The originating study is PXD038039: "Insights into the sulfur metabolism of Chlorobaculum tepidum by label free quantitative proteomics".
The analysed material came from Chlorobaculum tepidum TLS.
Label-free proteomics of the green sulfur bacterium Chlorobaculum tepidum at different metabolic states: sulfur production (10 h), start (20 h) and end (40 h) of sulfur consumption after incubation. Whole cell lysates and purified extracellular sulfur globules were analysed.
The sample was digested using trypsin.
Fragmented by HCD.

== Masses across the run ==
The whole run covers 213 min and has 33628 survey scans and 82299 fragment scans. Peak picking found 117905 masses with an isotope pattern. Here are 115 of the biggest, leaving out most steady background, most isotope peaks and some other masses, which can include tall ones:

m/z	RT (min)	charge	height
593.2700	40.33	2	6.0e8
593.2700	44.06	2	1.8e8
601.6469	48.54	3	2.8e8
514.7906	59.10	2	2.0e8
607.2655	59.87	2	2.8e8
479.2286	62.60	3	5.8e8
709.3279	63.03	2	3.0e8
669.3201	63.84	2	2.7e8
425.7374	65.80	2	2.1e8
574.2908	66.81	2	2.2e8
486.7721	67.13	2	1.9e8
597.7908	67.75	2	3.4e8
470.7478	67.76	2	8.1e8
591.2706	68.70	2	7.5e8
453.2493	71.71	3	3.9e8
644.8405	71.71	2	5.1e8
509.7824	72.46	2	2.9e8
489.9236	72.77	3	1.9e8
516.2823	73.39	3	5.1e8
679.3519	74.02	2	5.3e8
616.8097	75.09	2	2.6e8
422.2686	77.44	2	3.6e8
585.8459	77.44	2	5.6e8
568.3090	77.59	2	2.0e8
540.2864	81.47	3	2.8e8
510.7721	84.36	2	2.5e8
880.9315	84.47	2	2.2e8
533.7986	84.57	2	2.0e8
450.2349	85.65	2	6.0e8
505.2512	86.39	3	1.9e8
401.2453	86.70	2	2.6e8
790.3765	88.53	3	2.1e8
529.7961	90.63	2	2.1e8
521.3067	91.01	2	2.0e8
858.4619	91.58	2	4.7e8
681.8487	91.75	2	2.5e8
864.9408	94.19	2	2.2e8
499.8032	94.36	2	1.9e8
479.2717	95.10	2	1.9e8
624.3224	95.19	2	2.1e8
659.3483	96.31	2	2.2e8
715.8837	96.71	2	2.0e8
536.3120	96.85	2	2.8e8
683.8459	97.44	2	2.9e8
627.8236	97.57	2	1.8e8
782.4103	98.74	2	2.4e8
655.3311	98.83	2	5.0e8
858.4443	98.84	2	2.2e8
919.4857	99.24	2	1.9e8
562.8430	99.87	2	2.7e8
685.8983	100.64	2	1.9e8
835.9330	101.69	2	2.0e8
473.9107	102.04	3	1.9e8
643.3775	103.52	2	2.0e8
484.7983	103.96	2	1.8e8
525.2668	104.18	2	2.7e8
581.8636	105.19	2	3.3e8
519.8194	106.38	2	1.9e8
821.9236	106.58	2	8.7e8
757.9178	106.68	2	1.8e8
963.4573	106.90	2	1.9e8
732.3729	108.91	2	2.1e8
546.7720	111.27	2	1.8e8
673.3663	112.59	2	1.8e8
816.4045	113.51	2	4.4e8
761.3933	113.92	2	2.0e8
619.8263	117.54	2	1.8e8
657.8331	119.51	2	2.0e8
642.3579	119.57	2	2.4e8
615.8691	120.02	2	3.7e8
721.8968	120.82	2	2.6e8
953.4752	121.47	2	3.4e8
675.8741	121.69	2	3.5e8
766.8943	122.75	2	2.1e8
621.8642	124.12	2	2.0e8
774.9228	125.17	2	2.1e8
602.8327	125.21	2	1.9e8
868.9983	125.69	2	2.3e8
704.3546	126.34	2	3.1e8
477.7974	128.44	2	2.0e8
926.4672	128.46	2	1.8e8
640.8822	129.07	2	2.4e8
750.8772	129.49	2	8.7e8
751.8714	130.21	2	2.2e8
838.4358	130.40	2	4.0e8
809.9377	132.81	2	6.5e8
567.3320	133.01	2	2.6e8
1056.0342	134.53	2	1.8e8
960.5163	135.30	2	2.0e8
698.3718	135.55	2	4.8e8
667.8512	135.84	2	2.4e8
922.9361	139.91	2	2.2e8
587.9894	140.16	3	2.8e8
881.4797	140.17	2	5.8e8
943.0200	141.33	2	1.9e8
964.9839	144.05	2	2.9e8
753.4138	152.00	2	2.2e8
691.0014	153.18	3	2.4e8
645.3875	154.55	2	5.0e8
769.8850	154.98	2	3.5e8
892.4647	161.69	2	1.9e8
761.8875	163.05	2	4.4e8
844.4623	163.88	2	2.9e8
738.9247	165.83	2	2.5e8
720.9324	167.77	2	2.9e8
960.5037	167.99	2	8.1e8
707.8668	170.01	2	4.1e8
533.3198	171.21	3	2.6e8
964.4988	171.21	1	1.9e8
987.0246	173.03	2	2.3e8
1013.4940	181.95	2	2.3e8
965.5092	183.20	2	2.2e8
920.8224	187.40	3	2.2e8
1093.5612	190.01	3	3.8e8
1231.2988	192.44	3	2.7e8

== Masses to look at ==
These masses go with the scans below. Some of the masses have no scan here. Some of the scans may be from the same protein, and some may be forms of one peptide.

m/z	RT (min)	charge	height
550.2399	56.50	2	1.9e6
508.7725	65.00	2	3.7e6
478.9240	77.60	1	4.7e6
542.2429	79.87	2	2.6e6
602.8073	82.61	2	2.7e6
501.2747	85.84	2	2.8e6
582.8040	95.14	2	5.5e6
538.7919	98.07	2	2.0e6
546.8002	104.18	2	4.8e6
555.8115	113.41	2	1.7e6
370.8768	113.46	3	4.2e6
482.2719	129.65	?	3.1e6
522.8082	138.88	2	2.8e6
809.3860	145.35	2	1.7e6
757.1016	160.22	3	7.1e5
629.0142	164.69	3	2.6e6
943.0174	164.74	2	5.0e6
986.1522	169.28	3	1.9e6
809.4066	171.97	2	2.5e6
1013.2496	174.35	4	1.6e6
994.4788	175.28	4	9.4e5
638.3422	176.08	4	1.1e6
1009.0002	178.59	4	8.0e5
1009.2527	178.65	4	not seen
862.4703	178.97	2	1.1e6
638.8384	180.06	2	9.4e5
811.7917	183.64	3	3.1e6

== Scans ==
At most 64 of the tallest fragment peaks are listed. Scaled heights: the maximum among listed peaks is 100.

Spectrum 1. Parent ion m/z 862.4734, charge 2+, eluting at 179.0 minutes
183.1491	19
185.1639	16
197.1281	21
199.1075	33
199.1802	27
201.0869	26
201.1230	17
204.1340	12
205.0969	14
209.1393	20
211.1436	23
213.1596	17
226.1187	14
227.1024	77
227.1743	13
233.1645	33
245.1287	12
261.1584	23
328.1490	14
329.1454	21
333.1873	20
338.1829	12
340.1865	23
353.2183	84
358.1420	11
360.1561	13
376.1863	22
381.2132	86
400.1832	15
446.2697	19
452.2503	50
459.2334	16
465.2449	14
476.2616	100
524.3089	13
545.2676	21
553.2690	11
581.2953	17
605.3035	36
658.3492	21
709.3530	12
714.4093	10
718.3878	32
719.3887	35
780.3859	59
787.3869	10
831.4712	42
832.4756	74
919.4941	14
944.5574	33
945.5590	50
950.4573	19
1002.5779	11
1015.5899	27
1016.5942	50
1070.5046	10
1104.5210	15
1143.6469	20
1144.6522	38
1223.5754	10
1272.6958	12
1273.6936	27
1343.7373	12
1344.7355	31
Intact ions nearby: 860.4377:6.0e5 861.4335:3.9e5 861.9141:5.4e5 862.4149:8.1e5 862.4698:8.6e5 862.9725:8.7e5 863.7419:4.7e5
Explained peaks:
m/z 197.1281: a2+
m/z 329.1454: int(AEQ)
m/z 340.1865: int(LEP)
m/z 353.2183: a4+
m/z 381.2132: b4+
m/z 400.1832: int(AEQA)
m/z 452.2503: b5+
m/z 459.2334: y4-NH3+
m/z 476.2616: y4+
m/z 581.2953: b6+
m/z 605.3035: y5+
m/z 709.3530: b7+
m/z 718.3878: y6+
m/z 780.3859: b8+
m/z 831.4712: y7+
m/z 944.5574: y8+
m/z 1015.5899: y9+
m/z 1143.6469: y10+
m/z 1272.6958: y11+
m/z 1343.7373: y12+
Proposed peptides:
1. [-17.0265]-QIGVAEQAIILEPFGR - 0.99
Protein: mannose-1-phosphate guanylyltransferase (CT0309, Q8KFL7)

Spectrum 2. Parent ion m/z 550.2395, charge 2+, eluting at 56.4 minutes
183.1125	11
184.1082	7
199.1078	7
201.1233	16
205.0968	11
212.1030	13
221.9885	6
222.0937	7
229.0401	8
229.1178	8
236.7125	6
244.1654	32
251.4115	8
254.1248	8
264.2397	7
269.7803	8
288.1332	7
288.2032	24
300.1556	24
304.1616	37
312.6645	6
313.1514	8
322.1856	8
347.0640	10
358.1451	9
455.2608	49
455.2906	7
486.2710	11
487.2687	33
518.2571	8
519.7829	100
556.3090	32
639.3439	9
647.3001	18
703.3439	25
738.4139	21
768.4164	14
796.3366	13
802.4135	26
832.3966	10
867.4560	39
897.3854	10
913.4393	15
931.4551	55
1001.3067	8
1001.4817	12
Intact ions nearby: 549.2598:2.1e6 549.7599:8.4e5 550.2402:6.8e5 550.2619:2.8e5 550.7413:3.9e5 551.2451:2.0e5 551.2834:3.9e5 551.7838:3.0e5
Explained peaks:
m/z 205.0968: b2+
m/z 288.1332: b3-H2O+
m/z 304.1616: y2+
m/z 518.2571: y4+
m/z 647.3001: y5+
Proposed peptides:
1. GFTM[+15.9949]EVDER - 0.90
Protein: Transcriptional regulator, AsnC family (CT1412, Q8KCK3)

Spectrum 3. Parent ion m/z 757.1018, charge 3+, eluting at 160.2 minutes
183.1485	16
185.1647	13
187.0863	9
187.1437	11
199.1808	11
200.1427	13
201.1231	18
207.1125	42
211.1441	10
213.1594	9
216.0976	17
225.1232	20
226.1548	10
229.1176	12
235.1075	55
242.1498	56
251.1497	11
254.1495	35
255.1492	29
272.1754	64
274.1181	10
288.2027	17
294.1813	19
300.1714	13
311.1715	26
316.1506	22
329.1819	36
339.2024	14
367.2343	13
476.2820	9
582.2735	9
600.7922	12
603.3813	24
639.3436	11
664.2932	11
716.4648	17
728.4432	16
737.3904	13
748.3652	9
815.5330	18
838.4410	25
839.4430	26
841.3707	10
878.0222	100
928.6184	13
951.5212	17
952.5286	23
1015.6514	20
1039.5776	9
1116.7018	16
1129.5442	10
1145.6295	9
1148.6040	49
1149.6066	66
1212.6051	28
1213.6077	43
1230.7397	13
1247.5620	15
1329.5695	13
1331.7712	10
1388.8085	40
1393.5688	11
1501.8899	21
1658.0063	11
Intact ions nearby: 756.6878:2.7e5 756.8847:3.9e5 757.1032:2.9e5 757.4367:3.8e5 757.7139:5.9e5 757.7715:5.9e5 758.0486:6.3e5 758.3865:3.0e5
Explained peaks:
m/z 225.1232: b2-NH3+
m/z 242.1498: b2+
m/z 254.1495: int(PGV)
m/z 311.1715: b3-H2O+
m/z 329.1819: b3+
m/z 367.2343: int(PGVL)
m/z 603.3813: y5+
m/z 716.4648: y6+
m/z 815.5330: y7+
m/z 878.0222: y17++
m/z 928.6184: y8+
m/z 1015.6514: y9+
m/z 1116.7018: y10+
m/z 1230.7397: y11+
m/z 1388.8085: y13+
m/z 1501.8899: y14+
Proposed peptides:
1. IQSWPGVLGTNTSIVLSQLKK - 0.99
Protein: Transcriptional regulator, AsnC family (CT1412, Q8KCK3)
Likely interfering peptide: WLGGM[+15.9949]LTNFSTIR (2+), giving y2+ 288.2027, b2+ 300.1714, y4+ 476.2820, y6+ 737.3904, y7+ 838.4410, y8+ 951.5212, y11+ 1212.6051

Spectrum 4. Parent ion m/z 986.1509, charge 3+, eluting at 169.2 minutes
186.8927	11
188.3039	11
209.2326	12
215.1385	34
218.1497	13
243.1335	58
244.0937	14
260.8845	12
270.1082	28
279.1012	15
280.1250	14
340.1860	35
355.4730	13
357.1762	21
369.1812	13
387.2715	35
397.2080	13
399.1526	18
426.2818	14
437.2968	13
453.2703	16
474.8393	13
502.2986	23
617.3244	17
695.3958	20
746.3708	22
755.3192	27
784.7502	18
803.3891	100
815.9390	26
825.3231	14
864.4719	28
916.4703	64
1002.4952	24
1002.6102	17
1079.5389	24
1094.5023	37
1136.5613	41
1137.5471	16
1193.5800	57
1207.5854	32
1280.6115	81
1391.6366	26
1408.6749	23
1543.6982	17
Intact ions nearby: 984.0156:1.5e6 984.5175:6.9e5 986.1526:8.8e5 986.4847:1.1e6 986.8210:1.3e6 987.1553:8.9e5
Explained peaks:
m/z 215.1385: a2+
m/z 243.1335: b2+
m/z 244.0937: int(EN)
m/z 270.1082: int(PGD)
m/z 340.1860: int(EPL)
m/z 357.1762: b3+
m/z 387.2715: y3+
m/z 399.1526: int(PGDE)
m/z 453.2703: int(PLEL)
m/z 502.2986: y4+
m/z 617.3244: y5+
m/z 695.3958: int(PLELIE)
m/z 746.3708: y6+
m/z 755.3192: b7+
m/z 803.3891: y7+
m/z 916.4703: y8+
m/z 1079.5389: y9+
m/z 1094.5023: b10+
m/z 1136.5613: y10+
m/z 1193.5800: y11+
m/z 1207.5854: b11+
m/z 1280.6115: y12+
m/z 1391.6366: y13-NH3+
m/z 1408.6749: y13+
Proposed peptides:
1. LENPGDEPLELIEVQSGGYLGEDDIVR - 0.99
Protein: mannose-1-phosphate guanylyltransferase (CT0309, Q8KFL7)

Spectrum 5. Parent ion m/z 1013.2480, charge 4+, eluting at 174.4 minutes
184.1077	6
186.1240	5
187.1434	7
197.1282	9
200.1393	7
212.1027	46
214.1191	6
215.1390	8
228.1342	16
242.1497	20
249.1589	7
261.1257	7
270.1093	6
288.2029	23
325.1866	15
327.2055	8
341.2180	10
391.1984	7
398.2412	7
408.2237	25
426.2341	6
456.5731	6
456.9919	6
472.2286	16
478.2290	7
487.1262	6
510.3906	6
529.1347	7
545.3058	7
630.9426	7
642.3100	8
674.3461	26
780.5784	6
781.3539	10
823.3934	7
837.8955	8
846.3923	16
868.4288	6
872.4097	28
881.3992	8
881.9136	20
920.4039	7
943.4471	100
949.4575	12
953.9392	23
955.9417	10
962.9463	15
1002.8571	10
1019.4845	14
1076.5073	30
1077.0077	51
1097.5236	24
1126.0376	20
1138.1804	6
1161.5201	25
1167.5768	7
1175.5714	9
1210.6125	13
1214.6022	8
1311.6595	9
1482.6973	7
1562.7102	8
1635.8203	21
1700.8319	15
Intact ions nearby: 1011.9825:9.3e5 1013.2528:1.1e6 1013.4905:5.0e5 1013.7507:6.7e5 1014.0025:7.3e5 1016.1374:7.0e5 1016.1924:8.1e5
Explained peaks:
m/z 184.1077: int(PN-CO)
m/z 186.1240: int(NV-CO)
m/z 187.1434: int(LT-CO)
m/z 197.1282: int(VP)
m/z 200.1393: int(LN-CO)
m/z 212.1027: int(PN)
m/z 214.1191: int(NV)
m/z 215.1390: int(LT)
m/z 228.1342: int(LN)
m/z 242.1497: b3+
m/z 261.1257: int(IM[+15.9949])
m/z 270.1093: int(DGP)
m/z 288.2029: y2+
m/z 325.1866: int(PNL)
m/z 341.2180: b4+
m/z 391.1984: int(YLN)
m/z 398.2412: b5+
m/z 426.2341: int(PNLT)
m/z 472.2286: y8++
m/z 478.2290: int(SYLN)
m/z 545.3058: y4+
m/z 642.3100: b7+
m/z 674.3461: y5+
m/z 781.3539: b16++
m/z 837.8955: b17++
m/z 846.3923: y7+
m/z 872.4097: b18-H2O++
m/z 943.4471: y8+
m/z 953.9392: b19-H2O++
m/z 962.9463: b19++
m/z 1019.4845: b20++
m/z 1076.5073: b21++
m/z 1077.0077: b21++ iso1
m/z 1097.5236: y10-CH4SO+
m/z 1126.0376: b22++
m/z 1161.5201: y10+
m/z 1175.5714: b23++
m/z 1210.6125: y11-CH4SO+
m/z 1311.6595: y12-CH4SO+
Proposed peptides:
1. AGLVGEDGPTHHGAFDLSYLNVVPNLTIM[+15.9949]APGDEQELR isolated at M+1 - 0.70
2. AGLVGEDGPTHHGAFDLSYLNVVPN[+0.9840]LTIM[+15.9949]APGDEQELR - 0.20
The 1 Da shift has two readings: isotope or deamidation.
Protein: 1-deoxy-D-xylulose-5-phosphate synthase (dxs, Q8KFI9)

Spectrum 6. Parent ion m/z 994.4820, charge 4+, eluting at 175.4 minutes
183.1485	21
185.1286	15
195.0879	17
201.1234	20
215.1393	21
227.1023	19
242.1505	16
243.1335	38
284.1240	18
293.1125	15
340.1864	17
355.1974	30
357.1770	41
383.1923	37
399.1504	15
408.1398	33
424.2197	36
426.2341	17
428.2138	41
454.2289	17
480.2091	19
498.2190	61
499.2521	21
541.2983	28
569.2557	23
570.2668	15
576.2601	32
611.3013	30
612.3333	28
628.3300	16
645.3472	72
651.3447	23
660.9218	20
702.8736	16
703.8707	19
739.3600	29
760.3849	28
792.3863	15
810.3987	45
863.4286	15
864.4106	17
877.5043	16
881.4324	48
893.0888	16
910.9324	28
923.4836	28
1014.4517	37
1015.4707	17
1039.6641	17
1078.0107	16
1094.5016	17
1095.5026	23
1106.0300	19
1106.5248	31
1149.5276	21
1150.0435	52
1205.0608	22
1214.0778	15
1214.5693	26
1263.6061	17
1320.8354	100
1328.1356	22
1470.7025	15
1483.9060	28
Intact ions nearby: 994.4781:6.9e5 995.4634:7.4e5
Explained peaks:
m/z 215.1393: a2+
m/z 243.1335: b2+
m/z 340.1864: int(EPL)
m/z 357.1770: b3+
m/z 399.1504: int(PGDE)
m/z 426.2341: a4+
m/z 454.2289: b4+
m/z 645.3472: y5+
m/z 702.8736: y11++
m/z 910.9324: y15++
m/z 1094.5016: b10+
m/z 1095.5026: b10+ iso1
m/z 1106.0300: y19++
m/z 1106.5248: y19++ iso1
m/z 1205.0608: y21-NH3++
Proposed peptides:
1. LENPGDEPLELIEVQSGGYLGEDDIVRFEDHYGRL isolated at M+1 - 0.30
2. LENPGDEPLELIEVQ[+0.9840]SGGYLGEDDIVRFEDHYGRL - 0.25
The 1 Da shift has two readings: isotope or deamidation.
Protein: mannose-1-phosphate guanylyltransferase (CT0309, Q8KFL7), if the peptide is right

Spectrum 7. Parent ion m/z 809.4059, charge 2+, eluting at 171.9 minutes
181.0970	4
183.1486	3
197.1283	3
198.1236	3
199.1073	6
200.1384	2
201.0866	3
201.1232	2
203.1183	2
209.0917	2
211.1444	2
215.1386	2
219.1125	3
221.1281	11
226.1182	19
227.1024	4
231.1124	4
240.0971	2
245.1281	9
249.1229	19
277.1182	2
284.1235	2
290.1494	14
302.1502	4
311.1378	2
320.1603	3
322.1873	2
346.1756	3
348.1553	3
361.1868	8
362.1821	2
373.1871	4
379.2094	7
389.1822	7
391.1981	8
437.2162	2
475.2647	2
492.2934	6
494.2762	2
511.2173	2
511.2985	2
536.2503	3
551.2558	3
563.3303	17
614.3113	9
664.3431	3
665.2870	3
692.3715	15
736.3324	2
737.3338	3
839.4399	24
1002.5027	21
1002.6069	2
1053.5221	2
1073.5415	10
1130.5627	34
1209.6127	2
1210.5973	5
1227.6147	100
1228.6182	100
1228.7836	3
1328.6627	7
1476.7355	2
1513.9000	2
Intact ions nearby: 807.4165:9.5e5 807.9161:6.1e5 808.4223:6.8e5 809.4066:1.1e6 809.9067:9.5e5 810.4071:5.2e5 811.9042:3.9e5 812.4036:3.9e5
Explained peaks:
m/z 181.0970: int(TP-H2O)
m/z 199.1073: int(TP)
m/z 201.0866: int(EA)
m/z 219.1125: int(AF)
m/z 221.1281: int(FT-CO)
m/z 226.1182: int(PGA)
m/z 231.1124: int(FT-H2O)
m/z 249.1229: int(FT)
m/z 277.1182: int(FE)
m/z 290.1494: b3+
m/z 302.1502: int(AFT-H2O)
m/z 311.1378: int(YF)
m/z 320.1603: int(AFT)
m/z 322.1873: y2+
m/z 346.1756: int(FTP)
m/z 348.1553: int(FEA)
m/z 362.1821: y3-NH3+
m/z 373.1871: b4-H2O+
m/z 379.2094: y3+
m/z 389.1822: int(PGAY)
m/z 391.1981: b4+
m/z 475.2647: y4-NH3+
m/z 492.2934: y4+
m/z 511.2173: int(AYFE)
m/z 536.2503: int(PGAYF)
m/z 563.3303: y5+
m/z 614.3113: y11++
m/z 692.3715: y6+
m/z 839.4399: y7+
m/z 1002.5027: y8+
m/z 1073.5415: y9+
m/z 1130.5627: y10+
m/z 1209.6127: y11-H2O+
m/z 1210.5973: y11-NH3+
m/z 1227.6147: y11+
m/z 1228.6182: y11+ iso1
m/z 1328.6627: y12+
Proposed peptides:
1. AAFTPGAYFEALGFR - 0.99
Protein: 1-deoxy-D-xylulose-5-phosphate synthase (dxs, Q8KFI9)

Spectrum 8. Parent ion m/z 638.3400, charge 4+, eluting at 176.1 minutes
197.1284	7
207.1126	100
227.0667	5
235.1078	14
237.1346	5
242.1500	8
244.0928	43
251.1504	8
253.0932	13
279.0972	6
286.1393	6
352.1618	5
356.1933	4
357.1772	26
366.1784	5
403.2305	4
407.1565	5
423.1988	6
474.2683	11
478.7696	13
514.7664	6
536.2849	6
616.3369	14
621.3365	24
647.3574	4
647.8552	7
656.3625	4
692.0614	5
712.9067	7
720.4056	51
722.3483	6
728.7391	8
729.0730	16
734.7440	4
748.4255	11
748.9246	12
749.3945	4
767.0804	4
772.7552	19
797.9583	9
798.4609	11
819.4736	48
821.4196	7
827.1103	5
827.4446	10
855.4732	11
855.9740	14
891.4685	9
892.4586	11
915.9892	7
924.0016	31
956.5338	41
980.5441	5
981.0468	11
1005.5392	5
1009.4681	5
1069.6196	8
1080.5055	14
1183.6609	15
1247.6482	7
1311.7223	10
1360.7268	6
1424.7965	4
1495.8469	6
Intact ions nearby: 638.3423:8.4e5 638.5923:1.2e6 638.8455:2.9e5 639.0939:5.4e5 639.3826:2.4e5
Explained peaks:
m/z 207.1126: a2+
m/z 235.1078: b2+
m/z 237.1346: int(HV)
m/z 242.1500: int(QL)
m/z 244.0928: int(DQ)
m/z 251.1504: int(IH)
m/z 253.0932: int(HD)
m/z 279.0972: int(YD)
m/z 286.1393: int(DVA)
m/z 352.1618: int(HDV)
m/z 356.1933: int(LQN)
m/z 357.1772: int(DQL)
m/z 366.1784: int(IHD)
m/z 403.2305: y3+
m/z 407.1565: int(YDQ)
m/z 423.1988: int(HDVA)
m/z 474.2683: y4+
m/z 478.7696: y8++
m/z 616.3369: y16+++
m/z 621.3365: y5+
m/z 647.3574: y11-H2O++
m/z 647.8552: y11-NH3++
m/z 656.3625: y11++
m/z 712.9067: y12++
m/z 720.4056: y6+
m/z 748.4255: y13++
m/z 748.9246: y13++ iso1
m/z 772.7552: y20+++
m/z 797.9583: y14++
m/z 798.4609: y14++ iso1
m/z 819.4736: y7+
m/z 827.1103: y21+++
m/z 827.4446: y21+++ iso1
m/z 855.4732: y15++
m/z 855.9740: y15++ iso1
m/z 915.9892: b16++
m/z 924.0016: y16++
m/z 956.5338: y8+
m/z 980.5441: y17++
m/z 981.0468: y17++ iso1
m/z 1069.6196: y9+
m/z 1183.6609: y10+
m/z 1311.7223: y11+
m/z 1424.7965: y12+
m/z 1495.8469: y13+
Proposed peptides:
1. AYDQLIHDVALQNLHVVFAIDR - 0.99
Protein: 1-deoxy-D-xylulose-5-phosphate synthase (dxs, Q8KFI9)

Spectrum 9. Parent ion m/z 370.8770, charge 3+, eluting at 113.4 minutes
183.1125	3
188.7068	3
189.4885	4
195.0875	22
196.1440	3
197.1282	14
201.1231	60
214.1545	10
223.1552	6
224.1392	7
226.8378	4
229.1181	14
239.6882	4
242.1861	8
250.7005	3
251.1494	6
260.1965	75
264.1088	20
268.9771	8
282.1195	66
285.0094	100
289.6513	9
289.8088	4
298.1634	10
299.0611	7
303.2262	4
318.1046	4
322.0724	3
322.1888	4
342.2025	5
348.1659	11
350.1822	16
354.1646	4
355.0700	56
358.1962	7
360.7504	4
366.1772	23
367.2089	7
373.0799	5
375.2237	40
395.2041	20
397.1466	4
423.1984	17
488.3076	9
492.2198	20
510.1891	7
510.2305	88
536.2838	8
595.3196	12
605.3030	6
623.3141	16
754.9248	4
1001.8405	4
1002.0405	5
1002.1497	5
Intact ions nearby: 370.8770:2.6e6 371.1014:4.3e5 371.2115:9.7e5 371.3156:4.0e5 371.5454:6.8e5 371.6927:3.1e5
Explained peaks:
m/z 195.0875: int(GH)
m/z 201.1231: int(LD-CO)
m/z 223.1552: int(HL-CO)
m/z 229.1181: int(LD)
m/z 242.1861: y2-H2O+
m/z 251.1494: int(HL)
m/z 260.1965: y2+
m/z 264.1088: b3-H2O+
m/z 282.1195: b3+
m/z 342.2025: int(LDL)
m/z 358.1962: y3-NH3+
m/z 366.1772: int(HLD)
m/z 367.2089: a4+
m/z 375.2237: y3+
m/z 395.2041: b4+
m/z 423.1984: int(GHLD)
m/z 488.3076: y4+
m/z 492.2198: b5-H2O+
m/z 510.2305: b5+
m/z 595.3196: a6+
m/z 605.3030: b6-H2O+
m/z 623.3141: b6+
Proposed peptides:
1. SGHLDLIDLK - 0.99
Protein: Transcriptional regulator, AsnC family (CT1412, Q8KCK3)

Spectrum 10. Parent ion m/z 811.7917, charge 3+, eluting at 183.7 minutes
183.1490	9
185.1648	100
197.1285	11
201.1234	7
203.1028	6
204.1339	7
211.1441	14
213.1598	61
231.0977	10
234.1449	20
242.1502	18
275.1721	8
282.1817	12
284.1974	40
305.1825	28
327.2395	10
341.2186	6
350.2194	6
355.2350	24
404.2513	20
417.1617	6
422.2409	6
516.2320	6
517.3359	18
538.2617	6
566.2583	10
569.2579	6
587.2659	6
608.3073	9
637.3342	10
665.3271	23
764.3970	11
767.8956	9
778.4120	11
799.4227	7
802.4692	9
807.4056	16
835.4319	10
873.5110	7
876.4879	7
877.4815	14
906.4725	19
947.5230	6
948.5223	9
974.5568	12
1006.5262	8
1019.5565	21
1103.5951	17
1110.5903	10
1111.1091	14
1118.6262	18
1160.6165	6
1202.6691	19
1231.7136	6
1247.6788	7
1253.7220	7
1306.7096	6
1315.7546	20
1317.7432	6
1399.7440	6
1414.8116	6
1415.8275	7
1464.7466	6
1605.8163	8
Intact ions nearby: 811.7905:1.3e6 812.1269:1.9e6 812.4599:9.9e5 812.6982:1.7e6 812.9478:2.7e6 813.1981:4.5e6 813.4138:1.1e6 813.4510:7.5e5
Explained peaks:
m/z 185.1648: a2+
m/z 203.1028: int(ET-CO)
m/z 213.1598: b2+
m/z 231.0977: int(ET)
m/z 234.1449: y2+
m/z 242.1502: int(VAA)
m/z 284.1974: b3+
m/z 305.1825: y3+
m/z 327.2395: a4+
m/z 341.2186: int(VAAV)
m/z 350.2194: int(HVI)
m/z 355.2350: b4+
m/z 404.2513: y4+
m/z 417.1617: int(ETAD)
m/z 517.3359: y5+
m/z 802.4692: y8+
m/z 873.5110: y9+
m/z 974.5568: y10+
m/z 1019.5565: b10+
m/z 1103.5951: y11+
m/z 1111.1091: y22++
m/z 1118.6262: b11+
m/z 1202.6691: y12+
m/z 1231.7136: b12+
m/z 1315.7546: y13+
m/z 1414.8116: y14+
Proposed peptides:
1. LVAAVGLEEHVIVETADAVLVASK - 0.99
Protein: mannose-1-phosphate guanylyltransferase (CT0309, Q8KFL7)

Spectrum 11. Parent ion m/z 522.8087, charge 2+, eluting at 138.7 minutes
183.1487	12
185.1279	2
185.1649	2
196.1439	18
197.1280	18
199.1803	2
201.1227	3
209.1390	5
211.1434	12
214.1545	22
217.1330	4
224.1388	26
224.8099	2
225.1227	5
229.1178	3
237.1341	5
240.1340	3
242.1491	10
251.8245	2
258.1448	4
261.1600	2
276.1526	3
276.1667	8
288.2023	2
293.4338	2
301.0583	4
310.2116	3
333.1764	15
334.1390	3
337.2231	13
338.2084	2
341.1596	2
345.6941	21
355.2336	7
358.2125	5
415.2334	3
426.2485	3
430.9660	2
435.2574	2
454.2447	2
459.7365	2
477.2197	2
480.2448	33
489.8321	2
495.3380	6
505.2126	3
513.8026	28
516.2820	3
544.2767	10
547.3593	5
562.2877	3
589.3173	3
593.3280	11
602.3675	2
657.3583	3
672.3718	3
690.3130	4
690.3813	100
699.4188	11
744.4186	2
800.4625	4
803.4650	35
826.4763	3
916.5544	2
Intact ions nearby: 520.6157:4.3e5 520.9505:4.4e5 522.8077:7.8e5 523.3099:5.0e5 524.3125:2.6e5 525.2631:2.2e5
Explained peaks:
m/z 183.1487: int(LP-CO)
m/z 211.1434: int(LP)
m/z 214.1545: a2+
m/z 224.1388: b2-H2O+
m/z 225.1227: b2-NH3+
m/z 242.1491: b2+
m/z 258.1448: y2-H2O+
m/z 261.1600: int(LF)
m/z 276.1526: y2+
m/z 333.1764: y3+
m/z 334.1390: int(FGE)
m/z 337.2231: b3-H2O+
m/z 338.2084: b3-NH3+
m/z 345.6941: y6++
m/z 355.2336: b3+
m/z 358.2125: int(PLF)
m/z 415.2334: int(PLFG)
m/z 435.2574: b4-NH3+
m/z 480.2448: y4+
m/z 513.8026: precursor-H2O++
m/z 544.2767: int(PLFGE)
m/z 547.3593: b5-H2O+
m/z 593.3280: y5+
m/z 672.3718: y6-H2O+
m/z 690.3813: y6+
m/z 803.4650: y7+
m/z 916.5544: y8+
Proposed peptides:
1. QLLPLFGEK - 0.99
Protein: mannose-1-phosphate guanylyltransferase (CT0309, Q8KFL7)

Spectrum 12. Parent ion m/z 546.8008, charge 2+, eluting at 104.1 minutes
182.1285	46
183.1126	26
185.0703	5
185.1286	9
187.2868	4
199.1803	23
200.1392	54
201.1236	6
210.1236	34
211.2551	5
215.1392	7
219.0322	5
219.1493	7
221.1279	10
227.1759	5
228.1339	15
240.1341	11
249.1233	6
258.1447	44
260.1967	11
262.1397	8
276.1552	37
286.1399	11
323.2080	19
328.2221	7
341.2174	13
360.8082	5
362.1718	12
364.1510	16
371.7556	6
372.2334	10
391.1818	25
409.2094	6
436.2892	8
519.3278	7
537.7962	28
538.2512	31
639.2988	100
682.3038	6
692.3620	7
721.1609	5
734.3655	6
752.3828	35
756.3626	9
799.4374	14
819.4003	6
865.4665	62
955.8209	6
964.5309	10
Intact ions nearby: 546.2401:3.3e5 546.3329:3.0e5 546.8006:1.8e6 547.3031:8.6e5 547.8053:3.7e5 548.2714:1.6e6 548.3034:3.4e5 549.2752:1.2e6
Explained peaks:
m/z 199.1803: int(LI-CO)
m/z 200.1392: a2+
m/z 210.1236: b2-H2O+
m/z 215.1392: int(IT)
m/z 221.1279: int(TF-CO)
m/z 227.1759: int(LI)
m/z 228.1339: b2+
m/z 249.1233: int(TF)
m/z 258.1447: y2-H2O+
m/z 276.1552: y2+
m/z 323.2080: b3-H2O+
m/z 328.2221: int(LIT)
m/z 341.2174: b3+
m/z 364.1510: int(TFD)
m/z 391.1818: y3+
m/z 436.2892: b4-H2O+
m/z 537.7962: precursor-H2O++
m/z 538.2512: y4+
m/z 639.2988: y5+
m/z 734.3655: y6-H2O+
m/z 752.3828: y6+
m/z 799.4374: b7-H2O+
m/z 865.4665: y7+
m/z 964.5309: y8+
Proposed peptides:
1. QVLITFDEK - 0.99
Protein: Transcriptional regulator, AsnC family (CT1412, Q8KCK3)

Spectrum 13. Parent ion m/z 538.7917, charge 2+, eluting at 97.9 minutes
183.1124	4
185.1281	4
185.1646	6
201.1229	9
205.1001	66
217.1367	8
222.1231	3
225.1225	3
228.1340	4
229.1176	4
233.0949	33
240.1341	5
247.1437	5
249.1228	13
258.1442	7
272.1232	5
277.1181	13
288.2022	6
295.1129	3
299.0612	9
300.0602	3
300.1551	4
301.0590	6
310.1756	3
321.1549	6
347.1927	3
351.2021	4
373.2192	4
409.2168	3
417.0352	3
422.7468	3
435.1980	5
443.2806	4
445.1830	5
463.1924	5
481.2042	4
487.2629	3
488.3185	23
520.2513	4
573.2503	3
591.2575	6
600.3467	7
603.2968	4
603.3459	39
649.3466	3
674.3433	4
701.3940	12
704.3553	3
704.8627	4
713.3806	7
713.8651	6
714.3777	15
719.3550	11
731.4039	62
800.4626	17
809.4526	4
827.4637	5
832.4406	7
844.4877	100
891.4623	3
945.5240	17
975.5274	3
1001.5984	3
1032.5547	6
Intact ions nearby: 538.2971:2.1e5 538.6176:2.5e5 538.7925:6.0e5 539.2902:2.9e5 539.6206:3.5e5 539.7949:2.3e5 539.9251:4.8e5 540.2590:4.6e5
Explained peaks:
m/z 183.1124: int(TV-H2O)
m/z 201.1229: int(TV)
m/z 205.1001: a2+
m/z 233.0949: b2+
m/z 288.2022: y2+
m/z 422.7468: y7++
m/z 488.3185: y4+
m/z 603.3459: y5+
m/z 714.3777: y6-NH3+
m/z 731.4039: y6+
m/z 827.4637: y7-NH3+
m/z 844.4877: y7+
m/z 975.5274: y8+
Proposed peptides:
1. TMLQDTVLR - 0.99
Protein: mannose-1-phosphate guanylyltransferase (CT0309, Q8KFL7)

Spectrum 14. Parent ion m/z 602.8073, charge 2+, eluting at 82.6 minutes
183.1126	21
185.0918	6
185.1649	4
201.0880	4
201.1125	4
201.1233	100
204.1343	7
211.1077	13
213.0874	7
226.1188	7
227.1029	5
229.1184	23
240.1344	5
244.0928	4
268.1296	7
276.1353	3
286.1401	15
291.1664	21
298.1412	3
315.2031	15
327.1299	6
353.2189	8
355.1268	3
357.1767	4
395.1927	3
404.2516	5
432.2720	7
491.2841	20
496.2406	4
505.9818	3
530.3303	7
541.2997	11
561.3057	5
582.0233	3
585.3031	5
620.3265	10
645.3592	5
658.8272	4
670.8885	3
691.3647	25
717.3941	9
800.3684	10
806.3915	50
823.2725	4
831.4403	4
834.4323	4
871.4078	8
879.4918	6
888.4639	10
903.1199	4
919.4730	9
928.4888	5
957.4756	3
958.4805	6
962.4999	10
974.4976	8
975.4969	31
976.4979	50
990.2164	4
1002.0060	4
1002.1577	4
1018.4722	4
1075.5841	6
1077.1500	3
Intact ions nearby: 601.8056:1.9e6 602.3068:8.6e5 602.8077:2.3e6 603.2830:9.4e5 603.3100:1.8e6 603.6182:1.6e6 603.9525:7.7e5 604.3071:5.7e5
Explained peaks:
m/z 201.0880: int(AE)
m/z 201.1233: a2+
m/z 204.1343: y2+
m/z 211.1077: b2-H2O+
m/z 229.1184: b2+
m/z 268.1296: b3-H2O+
m/z 286.1401: b3+
m/z 291.1664: y3+
m/z 404.2516: y4+
m/z 491.2841: y5+
m/z 496.2406: b5-H2O+
m/z 620.3265: y6+
m/z 691.3647: y7+
m/z 806.3915: y8+
m/z 919.4730: y9+
m/z 958.4805: y10-H2O+
m/z 976.4979: y10+
Proposed peptides:
1. EVGLDAESLSGK - 0.99
Protein: 1-deoxy-D-xylulose-5-phosphate synthase (dxs, Q8KFI9)
Likely interfering peptide: LDQFQASFAGSEAGHSR (3+), giving b3+ 357.1767, y8+ 800.3684, y9+ 871.4078, y10+ 1018.4722

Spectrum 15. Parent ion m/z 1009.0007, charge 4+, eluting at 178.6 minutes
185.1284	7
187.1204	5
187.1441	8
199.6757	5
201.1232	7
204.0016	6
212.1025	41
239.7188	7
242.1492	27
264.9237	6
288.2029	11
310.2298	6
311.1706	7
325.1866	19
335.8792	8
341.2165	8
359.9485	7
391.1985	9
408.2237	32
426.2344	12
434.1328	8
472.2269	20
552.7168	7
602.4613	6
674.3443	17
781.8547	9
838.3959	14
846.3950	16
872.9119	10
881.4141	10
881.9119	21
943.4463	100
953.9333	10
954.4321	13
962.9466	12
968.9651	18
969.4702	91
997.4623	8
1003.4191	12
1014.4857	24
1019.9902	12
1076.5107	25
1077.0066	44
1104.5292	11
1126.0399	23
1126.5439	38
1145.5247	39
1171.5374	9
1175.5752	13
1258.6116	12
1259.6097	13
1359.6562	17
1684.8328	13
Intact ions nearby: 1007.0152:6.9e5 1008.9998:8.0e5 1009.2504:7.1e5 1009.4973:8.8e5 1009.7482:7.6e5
Explained peaks:
m/z 201.1232: int(LS)
m/z 212.1025: int(PN)
m/z 242.1492: b3+
m/z 288.2029: y2+
m/z 311.1706: int(VPN)
m/z 325.1866: int(PNL)
m/z 341.2165: b4+
m/z 391.1985: int(YLN)
m/z 426.2344: int(PNLT)
m/z 472.2269: y8++
m/z 674.3443: y5+
m/z 846.3950: y7+
m/z 881.4141: b18++
m/z 943.4463: y8+
m/z 953.9333: b19-H2O++
m/z 954.4321: b19-H2O++ iso1
m/z 962.9466: b19++
m/z 997.4623: y9-NH3+
m/z 1014.4857: y9+
m/z 1076.5107: b21++
m/z 1077.0066: b21++ iso1
m/z 1126.0399: b22++
m/z 1126.5439: b22++ iso1
m/z 1145.5247: y10+
m/z 1171.5374: b12+
m/z 1175.5752: b23++
m/z 1258.6116: y11+
m/z 1259.6097: y11+ iso1
m/z 1359.6562: y12+
Proposed peptides:
1. AGLVGEDGPTHHGAFDLSYLNVVPNLTIMAPGDEQELR - 0.90
Protein: 1-deoxy-D-xylulose-5-phosphate synthase (dxs, Q8KFI9)

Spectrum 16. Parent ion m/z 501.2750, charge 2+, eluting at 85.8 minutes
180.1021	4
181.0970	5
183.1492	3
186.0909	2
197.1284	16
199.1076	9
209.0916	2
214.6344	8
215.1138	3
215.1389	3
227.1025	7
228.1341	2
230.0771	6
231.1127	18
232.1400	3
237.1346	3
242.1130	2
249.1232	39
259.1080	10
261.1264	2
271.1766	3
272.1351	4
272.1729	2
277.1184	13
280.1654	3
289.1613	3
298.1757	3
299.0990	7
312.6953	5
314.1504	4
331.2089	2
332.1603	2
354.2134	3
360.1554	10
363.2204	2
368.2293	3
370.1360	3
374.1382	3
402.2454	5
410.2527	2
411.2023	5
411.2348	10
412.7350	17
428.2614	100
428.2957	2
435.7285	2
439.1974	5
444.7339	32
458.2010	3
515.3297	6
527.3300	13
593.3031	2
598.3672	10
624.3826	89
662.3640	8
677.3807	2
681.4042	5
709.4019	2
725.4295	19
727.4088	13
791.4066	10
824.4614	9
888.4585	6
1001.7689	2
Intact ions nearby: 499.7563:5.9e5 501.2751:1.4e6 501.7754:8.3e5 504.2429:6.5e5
Explained peaks:
m/z 181.0970: int(TP-H2O)
m/z 197.1284: int(PV)
m/z 199.1076: int(TP)
m/z 214.6344: y4++
m/z 215.1138: y2-NH3+
m/z 232.1400: y2+
m/z 249.1232: a2+
m/z 259.1080: b2-H2O+
m/z 277.1184: b2+
m/z 280.1654: int(TPV-H2O)
m/z 298.1757: int(TPV)
m/z 312.6953: y6++
m/z 331.2089: y3+
m/z 354.2134: y7-H2O++
m/z 360.1554: b3-H2O+
m/z 363.2204: y7++
m/z 410.2527: y4-H2O+
m/z 411.2348: y4-NH3+
m/z 428.2614: y4+
m/z 527.3300: y5+
m/z 624.3826: y6+
m/z 725.4295: y7+
Proposed peptides:
1. EFTPVPVGR - 0.99
Protein: 1-deoxy-D-xylulose-5-phosphate synthase (dxs, Q8KFI9)
Likely interfering peptide: LPEM[+15.9949]LLNR (2+), giving y2+ 289.1613, y3+ 402.2454, y4+ 515.3297, y5+ 662.3640, y6+ 791.4066, y7+ 888.4585

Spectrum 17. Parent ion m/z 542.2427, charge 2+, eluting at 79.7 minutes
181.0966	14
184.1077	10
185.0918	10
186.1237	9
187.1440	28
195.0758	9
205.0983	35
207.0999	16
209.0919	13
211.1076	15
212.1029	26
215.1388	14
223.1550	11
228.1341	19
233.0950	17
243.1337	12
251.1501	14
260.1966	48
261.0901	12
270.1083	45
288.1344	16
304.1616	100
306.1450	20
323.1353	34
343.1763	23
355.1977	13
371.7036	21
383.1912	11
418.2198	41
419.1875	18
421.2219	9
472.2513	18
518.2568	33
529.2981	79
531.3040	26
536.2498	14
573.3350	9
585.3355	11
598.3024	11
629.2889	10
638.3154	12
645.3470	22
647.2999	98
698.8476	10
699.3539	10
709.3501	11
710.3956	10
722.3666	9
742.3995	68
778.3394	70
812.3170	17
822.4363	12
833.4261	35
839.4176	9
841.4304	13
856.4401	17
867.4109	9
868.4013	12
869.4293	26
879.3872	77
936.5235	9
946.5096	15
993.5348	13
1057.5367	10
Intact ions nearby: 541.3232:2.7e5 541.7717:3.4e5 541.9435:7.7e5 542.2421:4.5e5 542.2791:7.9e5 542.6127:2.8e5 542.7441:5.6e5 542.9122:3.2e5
Against scan 2, this peptide measures about 15.99 Da lighter. The peaks in common include scan 2's b2+, y2+, y4+ and y5+.
Explained peaks:
m/z 205.0983: b2+
m/z 288.1344: b3-H2O+
m/z 304.1616: y2+
m/z 306.1450: b3+
m/z 419.1875: y3+
m/z 518.2568: y4+
m/z 629.2889: y5-H2O+
m/z 647.2999: y5+
m/z 778.3394: y6+
m/z 879.3872: y7+
Proposed peptides:
1. GFTMEVDER - 0.99
Protein: Transcriptional regulator, AsnC family (CT1412, Q8KCK3)
Likely interfering peptide: EPNPNLGWR (2+), giving y3+ 418.2198, y4+ 531.3040, y5+ 645.3470, y6+ 742.3995, y7+ 856.4401

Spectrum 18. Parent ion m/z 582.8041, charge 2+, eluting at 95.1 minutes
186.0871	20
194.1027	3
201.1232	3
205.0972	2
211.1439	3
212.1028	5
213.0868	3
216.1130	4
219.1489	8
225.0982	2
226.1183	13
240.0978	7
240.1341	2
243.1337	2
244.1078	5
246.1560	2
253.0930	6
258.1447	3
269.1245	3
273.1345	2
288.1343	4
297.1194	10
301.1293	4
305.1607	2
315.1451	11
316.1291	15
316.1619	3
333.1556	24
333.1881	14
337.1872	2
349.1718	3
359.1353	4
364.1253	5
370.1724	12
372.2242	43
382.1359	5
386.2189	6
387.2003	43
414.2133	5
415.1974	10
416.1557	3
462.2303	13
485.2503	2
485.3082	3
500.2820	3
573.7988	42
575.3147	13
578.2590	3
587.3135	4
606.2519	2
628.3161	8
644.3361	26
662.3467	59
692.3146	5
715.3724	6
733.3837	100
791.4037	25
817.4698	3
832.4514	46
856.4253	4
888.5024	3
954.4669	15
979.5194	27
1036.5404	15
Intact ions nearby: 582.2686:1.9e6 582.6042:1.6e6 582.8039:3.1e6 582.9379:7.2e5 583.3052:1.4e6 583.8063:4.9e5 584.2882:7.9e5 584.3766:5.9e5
Explained peaks:
m/z 186.0871: b2+
m/z 201.1232: int(SI)
m/z 205.0972: int(GF)
m/z 240.1341: int(VAS-H2O)
m/z 243.1337: int(IE)
m/z 246.1560: y2+
m/z 258.1447: int(VAS)
m/z 305.1607: a3+
m/z 315.1451: b3-H2O+
m/z 316.1291: b3-NH3+
m/z 316.1619: y3-NH3+
m/z 333.1556: b3+
m/z 333.1881: y3+
m/z 414.2133: b4-H2O+
m/z 415.1974: b4-NH3+
m/z 462.2303: y4+
m/z 485.2503: b5-H2O+
m/z 573.7988: precursor-H2O++
m/z 575.3147: y5+
m/z 644.3361: y6-H2O+
m/z 662.3467: y6+
m/z 715.3724: y7-H2O+
m/z 733.3837: y7+
m/z 832.4514: y8+
m/z 979.5194: y9+
m/z 1036.5404: y10+
Proposed peptides:
1. QGFVASIESAR - 0.99
Protein: mannose-1-phosphate guanylyltransferase (CT0309, Q8KFL7)

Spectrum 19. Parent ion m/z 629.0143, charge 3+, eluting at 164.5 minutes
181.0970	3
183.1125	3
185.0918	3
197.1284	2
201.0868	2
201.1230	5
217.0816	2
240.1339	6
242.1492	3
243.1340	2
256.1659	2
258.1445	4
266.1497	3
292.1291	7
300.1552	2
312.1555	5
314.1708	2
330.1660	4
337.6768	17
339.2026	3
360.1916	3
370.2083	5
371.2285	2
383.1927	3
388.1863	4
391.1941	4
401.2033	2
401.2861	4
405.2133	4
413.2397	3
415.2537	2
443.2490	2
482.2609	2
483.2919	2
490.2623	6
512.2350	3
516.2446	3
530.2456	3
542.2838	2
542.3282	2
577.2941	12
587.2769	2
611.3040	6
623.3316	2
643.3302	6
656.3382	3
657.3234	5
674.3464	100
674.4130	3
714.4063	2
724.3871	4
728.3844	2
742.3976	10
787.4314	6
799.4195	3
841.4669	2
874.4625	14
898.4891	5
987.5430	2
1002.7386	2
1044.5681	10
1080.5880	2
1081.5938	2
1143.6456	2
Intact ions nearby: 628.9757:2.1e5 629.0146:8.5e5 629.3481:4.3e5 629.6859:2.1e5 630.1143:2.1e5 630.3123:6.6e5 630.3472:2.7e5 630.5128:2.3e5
Explained peaks:
m/z 183.1125: b2-H2O+
m/z 185.0918: int(PS)
m/z 201.0868: int(AE)
m/z 201.1230: b2+
m/z 217.0816: int(SE)
m/z 240.1339: int(GLS-H2O)
m/z 243.1340: int(EL)
m/z 256.1659: int(VVG)
m/z 258.1445: int(GLS)
m/z 300.1552: int(AEV)
m/z 312.1555: b3-H2O+
m/z 314.1708: int(ELA)
m/z 330.1660: b3+
m/z 337.6768: y6++
m/z 371.2285: int(GLSI)
m/z 391.1941: y3+
m/z 401.2033: int(SELA)
m/z 413.2397: int(LAEV)
m/z 415.2537: a4+
m/z 443.2490: b4+
m/z 490.2623: y4+
m/z 577.2941: y5+
m/z 643.3302: b6+
m/z 656.3382: y6-H2O+
m/z 657.3234: y6-NH3+
m/z 674.3464: y6+
m/z 714.4063: a7+
m/z 724.3871: b7-H2O+
m/z 742.3976: b7+
m/z 787.4314: y7+
m/z 841.4669: b8+
m/z 874.4625: y8+
m/z 898.4891: b9+
m/z 987.5430: y9+
m/z 1044.5681: y10+
m/z 1080.5880: b11-H2O+
m/z 1081.5938: b11-H2O+ iso1
m/z 1143.6456: y11+
Proposed peptides:
1. LSELAEVVGLSIPSVSER - 0.99
Protein: Transcriptional regulator, AsnC family (CT1412, Q8KCK3)

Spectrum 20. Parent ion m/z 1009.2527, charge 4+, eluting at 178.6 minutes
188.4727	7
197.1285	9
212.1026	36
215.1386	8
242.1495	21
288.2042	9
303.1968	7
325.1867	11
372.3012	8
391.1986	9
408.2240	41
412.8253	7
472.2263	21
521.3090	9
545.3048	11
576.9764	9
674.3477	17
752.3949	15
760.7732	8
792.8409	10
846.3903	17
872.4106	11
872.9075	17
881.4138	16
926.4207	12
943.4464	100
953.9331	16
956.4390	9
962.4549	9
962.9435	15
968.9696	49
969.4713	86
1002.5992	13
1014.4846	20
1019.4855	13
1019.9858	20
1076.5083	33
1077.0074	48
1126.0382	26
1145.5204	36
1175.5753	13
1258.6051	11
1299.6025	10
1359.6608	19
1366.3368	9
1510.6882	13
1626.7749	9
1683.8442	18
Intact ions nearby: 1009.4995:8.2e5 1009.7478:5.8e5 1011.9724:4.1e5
Explained peaks:
m/z 197.1285: int(VP)
m/z 212.1026: int(PN)
m/z 215.1386: int(LT)
m/z 242.1495: b3+
m/z 288.2042: y2+
m/z 325.1867: int(PNL)
m/z 391.1986: int(YLN)
m/z 472.2263: y8++
m/z 545.3048: y4+
m/z 674.3477: y5+
m/z 846.3903: y7+
m/z 872.4106: b18-H2O++
m/z 872.9075: b18-H2O++ iso1
m/z 881.4138: b18++
m/z 926.4207: y8-NH3+
m/z 943.4464: y8+
m/z 953.9331: b19-H2O++
m/z 962.9435: b19++
m/z 1014.4846: y9+
m/z 1019.4855: b20++
m/z 1019.9858: b20++ iso1
m/z 1076.5083: b21++
m/z 1077.0074: b21++ iso1
m/z 1126.0382: b22++
m/z 1145.5204: y10+
m/z 1175.5753: b23++
m/z 1258.6051: y11+
m/z 1299.6025: b14+
m/z 1359.6608: y12+
m/z 1683.8442: y15+
Proposed peptides:
1. AGLVGEDGPTHHGAFDLSYLNVVPNLTIMAPGDEQELR isolated at M+1 - 0.90
Protein: 1-deoxy-D-xylulose-5-phosphate synthase (dxs, Q8KFI9)

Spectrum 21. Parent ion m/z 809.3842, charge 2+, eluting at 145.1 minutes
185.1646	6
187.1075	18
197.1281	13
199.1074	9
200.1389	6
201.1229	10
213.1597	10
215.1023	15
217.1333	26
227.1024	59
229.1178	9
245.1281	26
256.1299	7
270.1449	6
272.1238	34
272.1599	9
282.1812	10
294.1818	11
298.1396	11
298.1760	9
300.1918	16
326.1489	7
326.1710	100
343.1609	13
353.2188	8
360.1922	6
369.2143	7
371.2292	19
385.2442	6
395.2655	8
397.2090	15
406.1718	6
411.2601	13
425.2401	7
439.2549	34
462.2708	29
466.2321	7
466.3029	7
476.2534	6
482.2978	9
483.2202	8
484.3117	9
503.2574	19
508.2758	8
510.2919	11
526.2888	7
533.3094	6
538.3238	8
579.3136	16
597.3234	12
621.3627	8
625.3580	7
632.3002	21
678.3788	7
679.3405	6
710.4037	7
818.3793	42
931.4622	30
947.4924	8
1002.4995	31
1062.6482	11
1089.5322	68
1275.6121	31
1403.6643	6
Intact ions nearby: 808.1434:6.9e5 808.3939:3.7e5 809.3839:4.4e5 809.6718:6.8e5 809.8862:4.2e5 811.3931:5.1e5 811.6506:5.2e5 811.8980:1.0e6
Explained peaks:
m/z 187.1075: a2+
m/z 215.1023: b2+
m/z 272.1238: b3+
m/z 272.1599: int(SAL)
m/z 343.1609: b4+
m/z 466.2321: y7++
m/z 503.2574: y4+
m/z 632.3002: y5+
m/z 818.3793: y6+
m/z 931.4622: y7+
m/z 1002.4995: y8+
m/z 1089.5322: y9+
m/z 1275.6121: y10+
m/z 1403.6643: y12+
Proposed peptides:
1. DVGAWSALWEAQER - 0.99
Protein: mannose-1-phosphate guanylyltransferase (CT0309, Q8KFL7)

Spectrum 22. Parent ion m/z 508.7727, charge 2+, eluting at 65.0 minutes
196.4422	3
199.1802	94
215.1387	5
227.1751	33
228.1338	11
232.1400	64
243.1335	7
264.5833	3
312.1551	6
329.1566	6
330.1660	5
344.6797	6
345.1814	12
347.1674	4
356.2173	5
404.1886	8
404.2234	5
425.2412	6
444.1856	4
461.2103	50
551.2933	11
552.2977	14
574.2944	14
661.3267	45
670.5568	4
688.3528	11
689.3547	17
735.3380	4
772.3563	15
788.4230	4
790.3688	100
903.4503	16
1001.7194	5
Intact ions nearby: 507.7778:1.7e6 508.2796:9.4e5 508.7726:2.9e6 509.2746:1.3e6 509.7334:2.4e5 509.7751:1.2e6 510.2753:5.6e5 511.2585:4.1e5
Explained peaks:
m/z 199.1802: a2+
m/z 215.1387: int(IE-CO)
m/z 227.1751: b2+
m/z 228.1338: int(LGG)
m/z 232.1400: y2+
m/z 243.1335: int(IE)
m/z 312.1551: int(IES-H2O)
m/z 329.1566: y3-H2O+
m/z 330.1660: int(IES)
m/z 347.1674: y3+
m/z 356.2173: b3+
m/z 404.1886: y4+
m/z 425.2412: b4-H2O+
m/z 444.1856: y5-NH3+
m/z 461.2103: y5+
m/z 574.2944: y6+
m/z 661.3267: y7+
m/z 772.3563: y8-H2O+
m/z 790.3688: y8+
m/z 903.4503: y9+
Proposed peptides:
1. IIESLGGN[+0.9840]GR - 0.99
Protein: Transcriptional regulator, AsnC family (CT1412, Q8KCK3)

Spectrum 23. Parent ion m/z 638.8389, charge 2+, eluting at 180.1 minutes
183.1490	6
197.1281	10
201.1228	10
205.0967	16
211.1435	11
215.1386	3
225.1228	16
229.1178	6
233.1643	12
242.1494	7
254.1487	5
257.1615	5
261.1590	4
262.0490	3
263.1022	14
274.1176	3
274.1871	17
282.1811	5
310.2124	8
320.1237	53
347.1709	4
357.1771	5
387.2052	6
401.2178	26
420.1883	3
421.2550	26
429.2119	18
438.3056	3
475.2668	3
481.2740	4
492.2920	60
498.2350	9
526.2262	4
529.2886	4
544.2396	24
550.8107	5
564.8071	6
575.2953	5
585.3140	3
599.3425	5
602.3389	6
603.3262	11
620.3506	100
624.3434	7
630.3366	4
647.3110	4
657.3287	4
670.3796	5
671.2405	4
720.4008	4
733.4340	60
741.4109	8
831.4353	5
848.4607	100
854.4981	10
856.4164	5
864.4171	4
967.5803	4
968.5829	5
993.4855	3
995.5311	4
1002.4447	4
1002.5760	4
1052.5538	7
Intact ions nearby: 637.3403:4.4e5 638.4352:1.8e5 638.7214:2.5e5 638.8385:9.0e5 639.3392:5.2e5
Explained peaks:
m/z 197.1281: a2+
m/z 201.1228: int(DI-CO)
m/z 205.0967: int(GF)
m/z 225.1228: b2+
m/z 229.1178: int(DI)
m/z 242.1494: int(IQ)
m/z 254.1487: a3+
m/z 257.1615: y2-NH3+
m/z 263.1022: int(FD)
m/z 274.1871: y2+
m/z 320.1237: int(GFD)
m/z 347.1709: int(QAF)
m/z 357.1771: int(DIQ)
m/z 401.2178: a4+
m/z 421.2550: y3+
m/z 429.2119: b4+
m/z 475.2668: y4-NH3+
m/z 492.2920: y4+
m/z 526.2262: b5-H2O+
m/z 544.2396: b5+
m/z 603.3262: y5-NH3+
m/z 620.3506: y5+
m/z 657.3287: b6+
m/z 733.4340: y6+
m/z 831.4353: y7-NH3+
m/z 848.4607: y7+
m/z 856.4164: b8+
m/z 995.5311: y8+
m/z 1052.5538: y9+
Proposed peptides:
1. [-17.0265]-QLGFDIQAFVR - 0.99
Protein: Transcriptional regulator, AsnC family (CT1412, Q8KCK3)

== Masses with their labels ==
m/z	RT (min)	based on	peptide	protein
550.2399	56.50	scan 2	GFTM[+15.9949]EVDER	Transcriptional regulator, AsnC family (Q8KCK3)
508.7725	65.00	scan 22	IIESLGGN[+0.9840]GR	Transcriptional regulator, AsnC family (Q8KCK3)
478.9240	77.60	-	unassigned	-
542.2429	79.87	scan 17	GFTMEVDER	Transcriptional regulator, AsnC family (Q8KCK3)
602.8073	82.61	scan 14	EVGLDAESLSGK	dxs
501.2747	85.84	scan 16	EFTPVPVGR	dxs
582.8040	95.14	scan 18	QGFVASIESAR	mannose-1-phosphate guanylyltransferase (Q8KFL7)
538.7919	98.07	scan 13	TMLQDTVLR	mannose-1-phosphate guanylyltransferase (Q8KFL7)
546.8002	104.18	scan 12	QVLITFDEK	Transcriptional regulator, AsnC family (Q8KCK3)
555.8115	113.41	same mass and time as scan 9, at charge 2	SGHLDLIDLK	Transcriptional regulator, AsnC family (Q8KCK3)
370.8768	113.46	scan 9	SGHLDLIDLK	Transcriptional regulator, AsnC family (Q8KCK3)
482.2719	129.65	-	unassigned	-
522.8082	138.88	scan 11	QLLPLFGEK	mannose-1-phosphate guanylyltransferase (Q8KFL7)
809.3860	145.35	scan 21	DVGAWSALWEAQER	mannose-1-phosphate guanylyltransferase (Q8KFL7)
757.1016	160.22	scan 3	IQSWPGVLGTNTSIVLSQLKK	Transcriptional regulator, AsnC family (Q8KCK3)
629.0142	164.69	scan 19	LSELAEVVGLSIPSVSER	Transcriptional regulator, AsnC family (Q8KCK3)
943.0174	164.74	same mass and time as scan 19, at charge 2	LSELAEVVGLSIPSVSER	Transcriptional regulator, AsnC family (Q8KCK3)
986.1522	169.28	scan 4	LENPGDEPLELIEVQSGGYLGEDDIVR	mannose-1-phosphate guanylyltransferase (Q8KFL7)
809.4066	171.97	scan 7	AAFTPGAYFEALGFR	dxs
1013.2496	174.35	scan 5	AGLVGEDGPTHHGAFDLSYLNVVPNLTIM[+15.9949]APGDEQELR isolated at M+1 (uncertain)	dxs
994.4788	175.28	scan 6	LENPGDEPLELIEVQSGGYLGEDDIVRFEDHYGRL isolated at M+1 (only a guess)	mannose-1-phosphate guanylyltransferase (Q8KFL7), if the peptide is right
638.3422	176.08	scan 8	AYDQLIHDVALQNLHVVFAIDR	dxs
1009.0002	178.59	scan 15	AGLVGEDGPTHHGAFDLSYLNVVPNLTIMAPGDEQELR	dxs
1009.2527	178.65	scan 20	AGLVGEDGPTHHGAFDLSYLNVVPNLTIMAPGDEQELR isolated at M+1	dxs
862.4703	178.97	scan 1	[-17.0265]-QIGVAEQAIILEPFGR	mannose-1-phosphate guanylyltransferase (Q8KFL7)
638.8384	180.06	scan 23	[-17.0265]-QLGFDIQAFVR	Transcriptional regulator, AsnC family (Q8KCK3)
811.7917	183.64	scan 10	LVAAVGLEEHVIVETADAVLVASK	mannose-1-phosphate guanylyltransferase (Q8KFL7)

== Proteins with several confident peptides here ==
- Scans 1, 4, 10, 11, 13, 18 and 21: 7 peptides of mannose-1-phosphate guanylyltransferase (CT0309, Q8KFL7). These scans cover residues 27-44, 72-87, 122-132, 271-284, 311-334 and 436-462 of its 470 residues. Scan 6 may belong here too.
- Scans 2, 3, 9, 12, 17, 19, 22 and 23: 7 peptides of Transcriptional regulator, AsnC family (CT1412, Q8KCK3). These scans cover residues 2-21, 24-41, 53-72, 125-145 and 162-170 of its 174 residues.
- Scans 5, 7, 8, 14, 15, 16 and 20: 5 peptides of 1-deoxy-D-xylulose-5-phosphate synthase (dxs, Q8KFI9). These scans cover residues 238-252, 405-464, 495-503 and 615-626 of its 635 residues.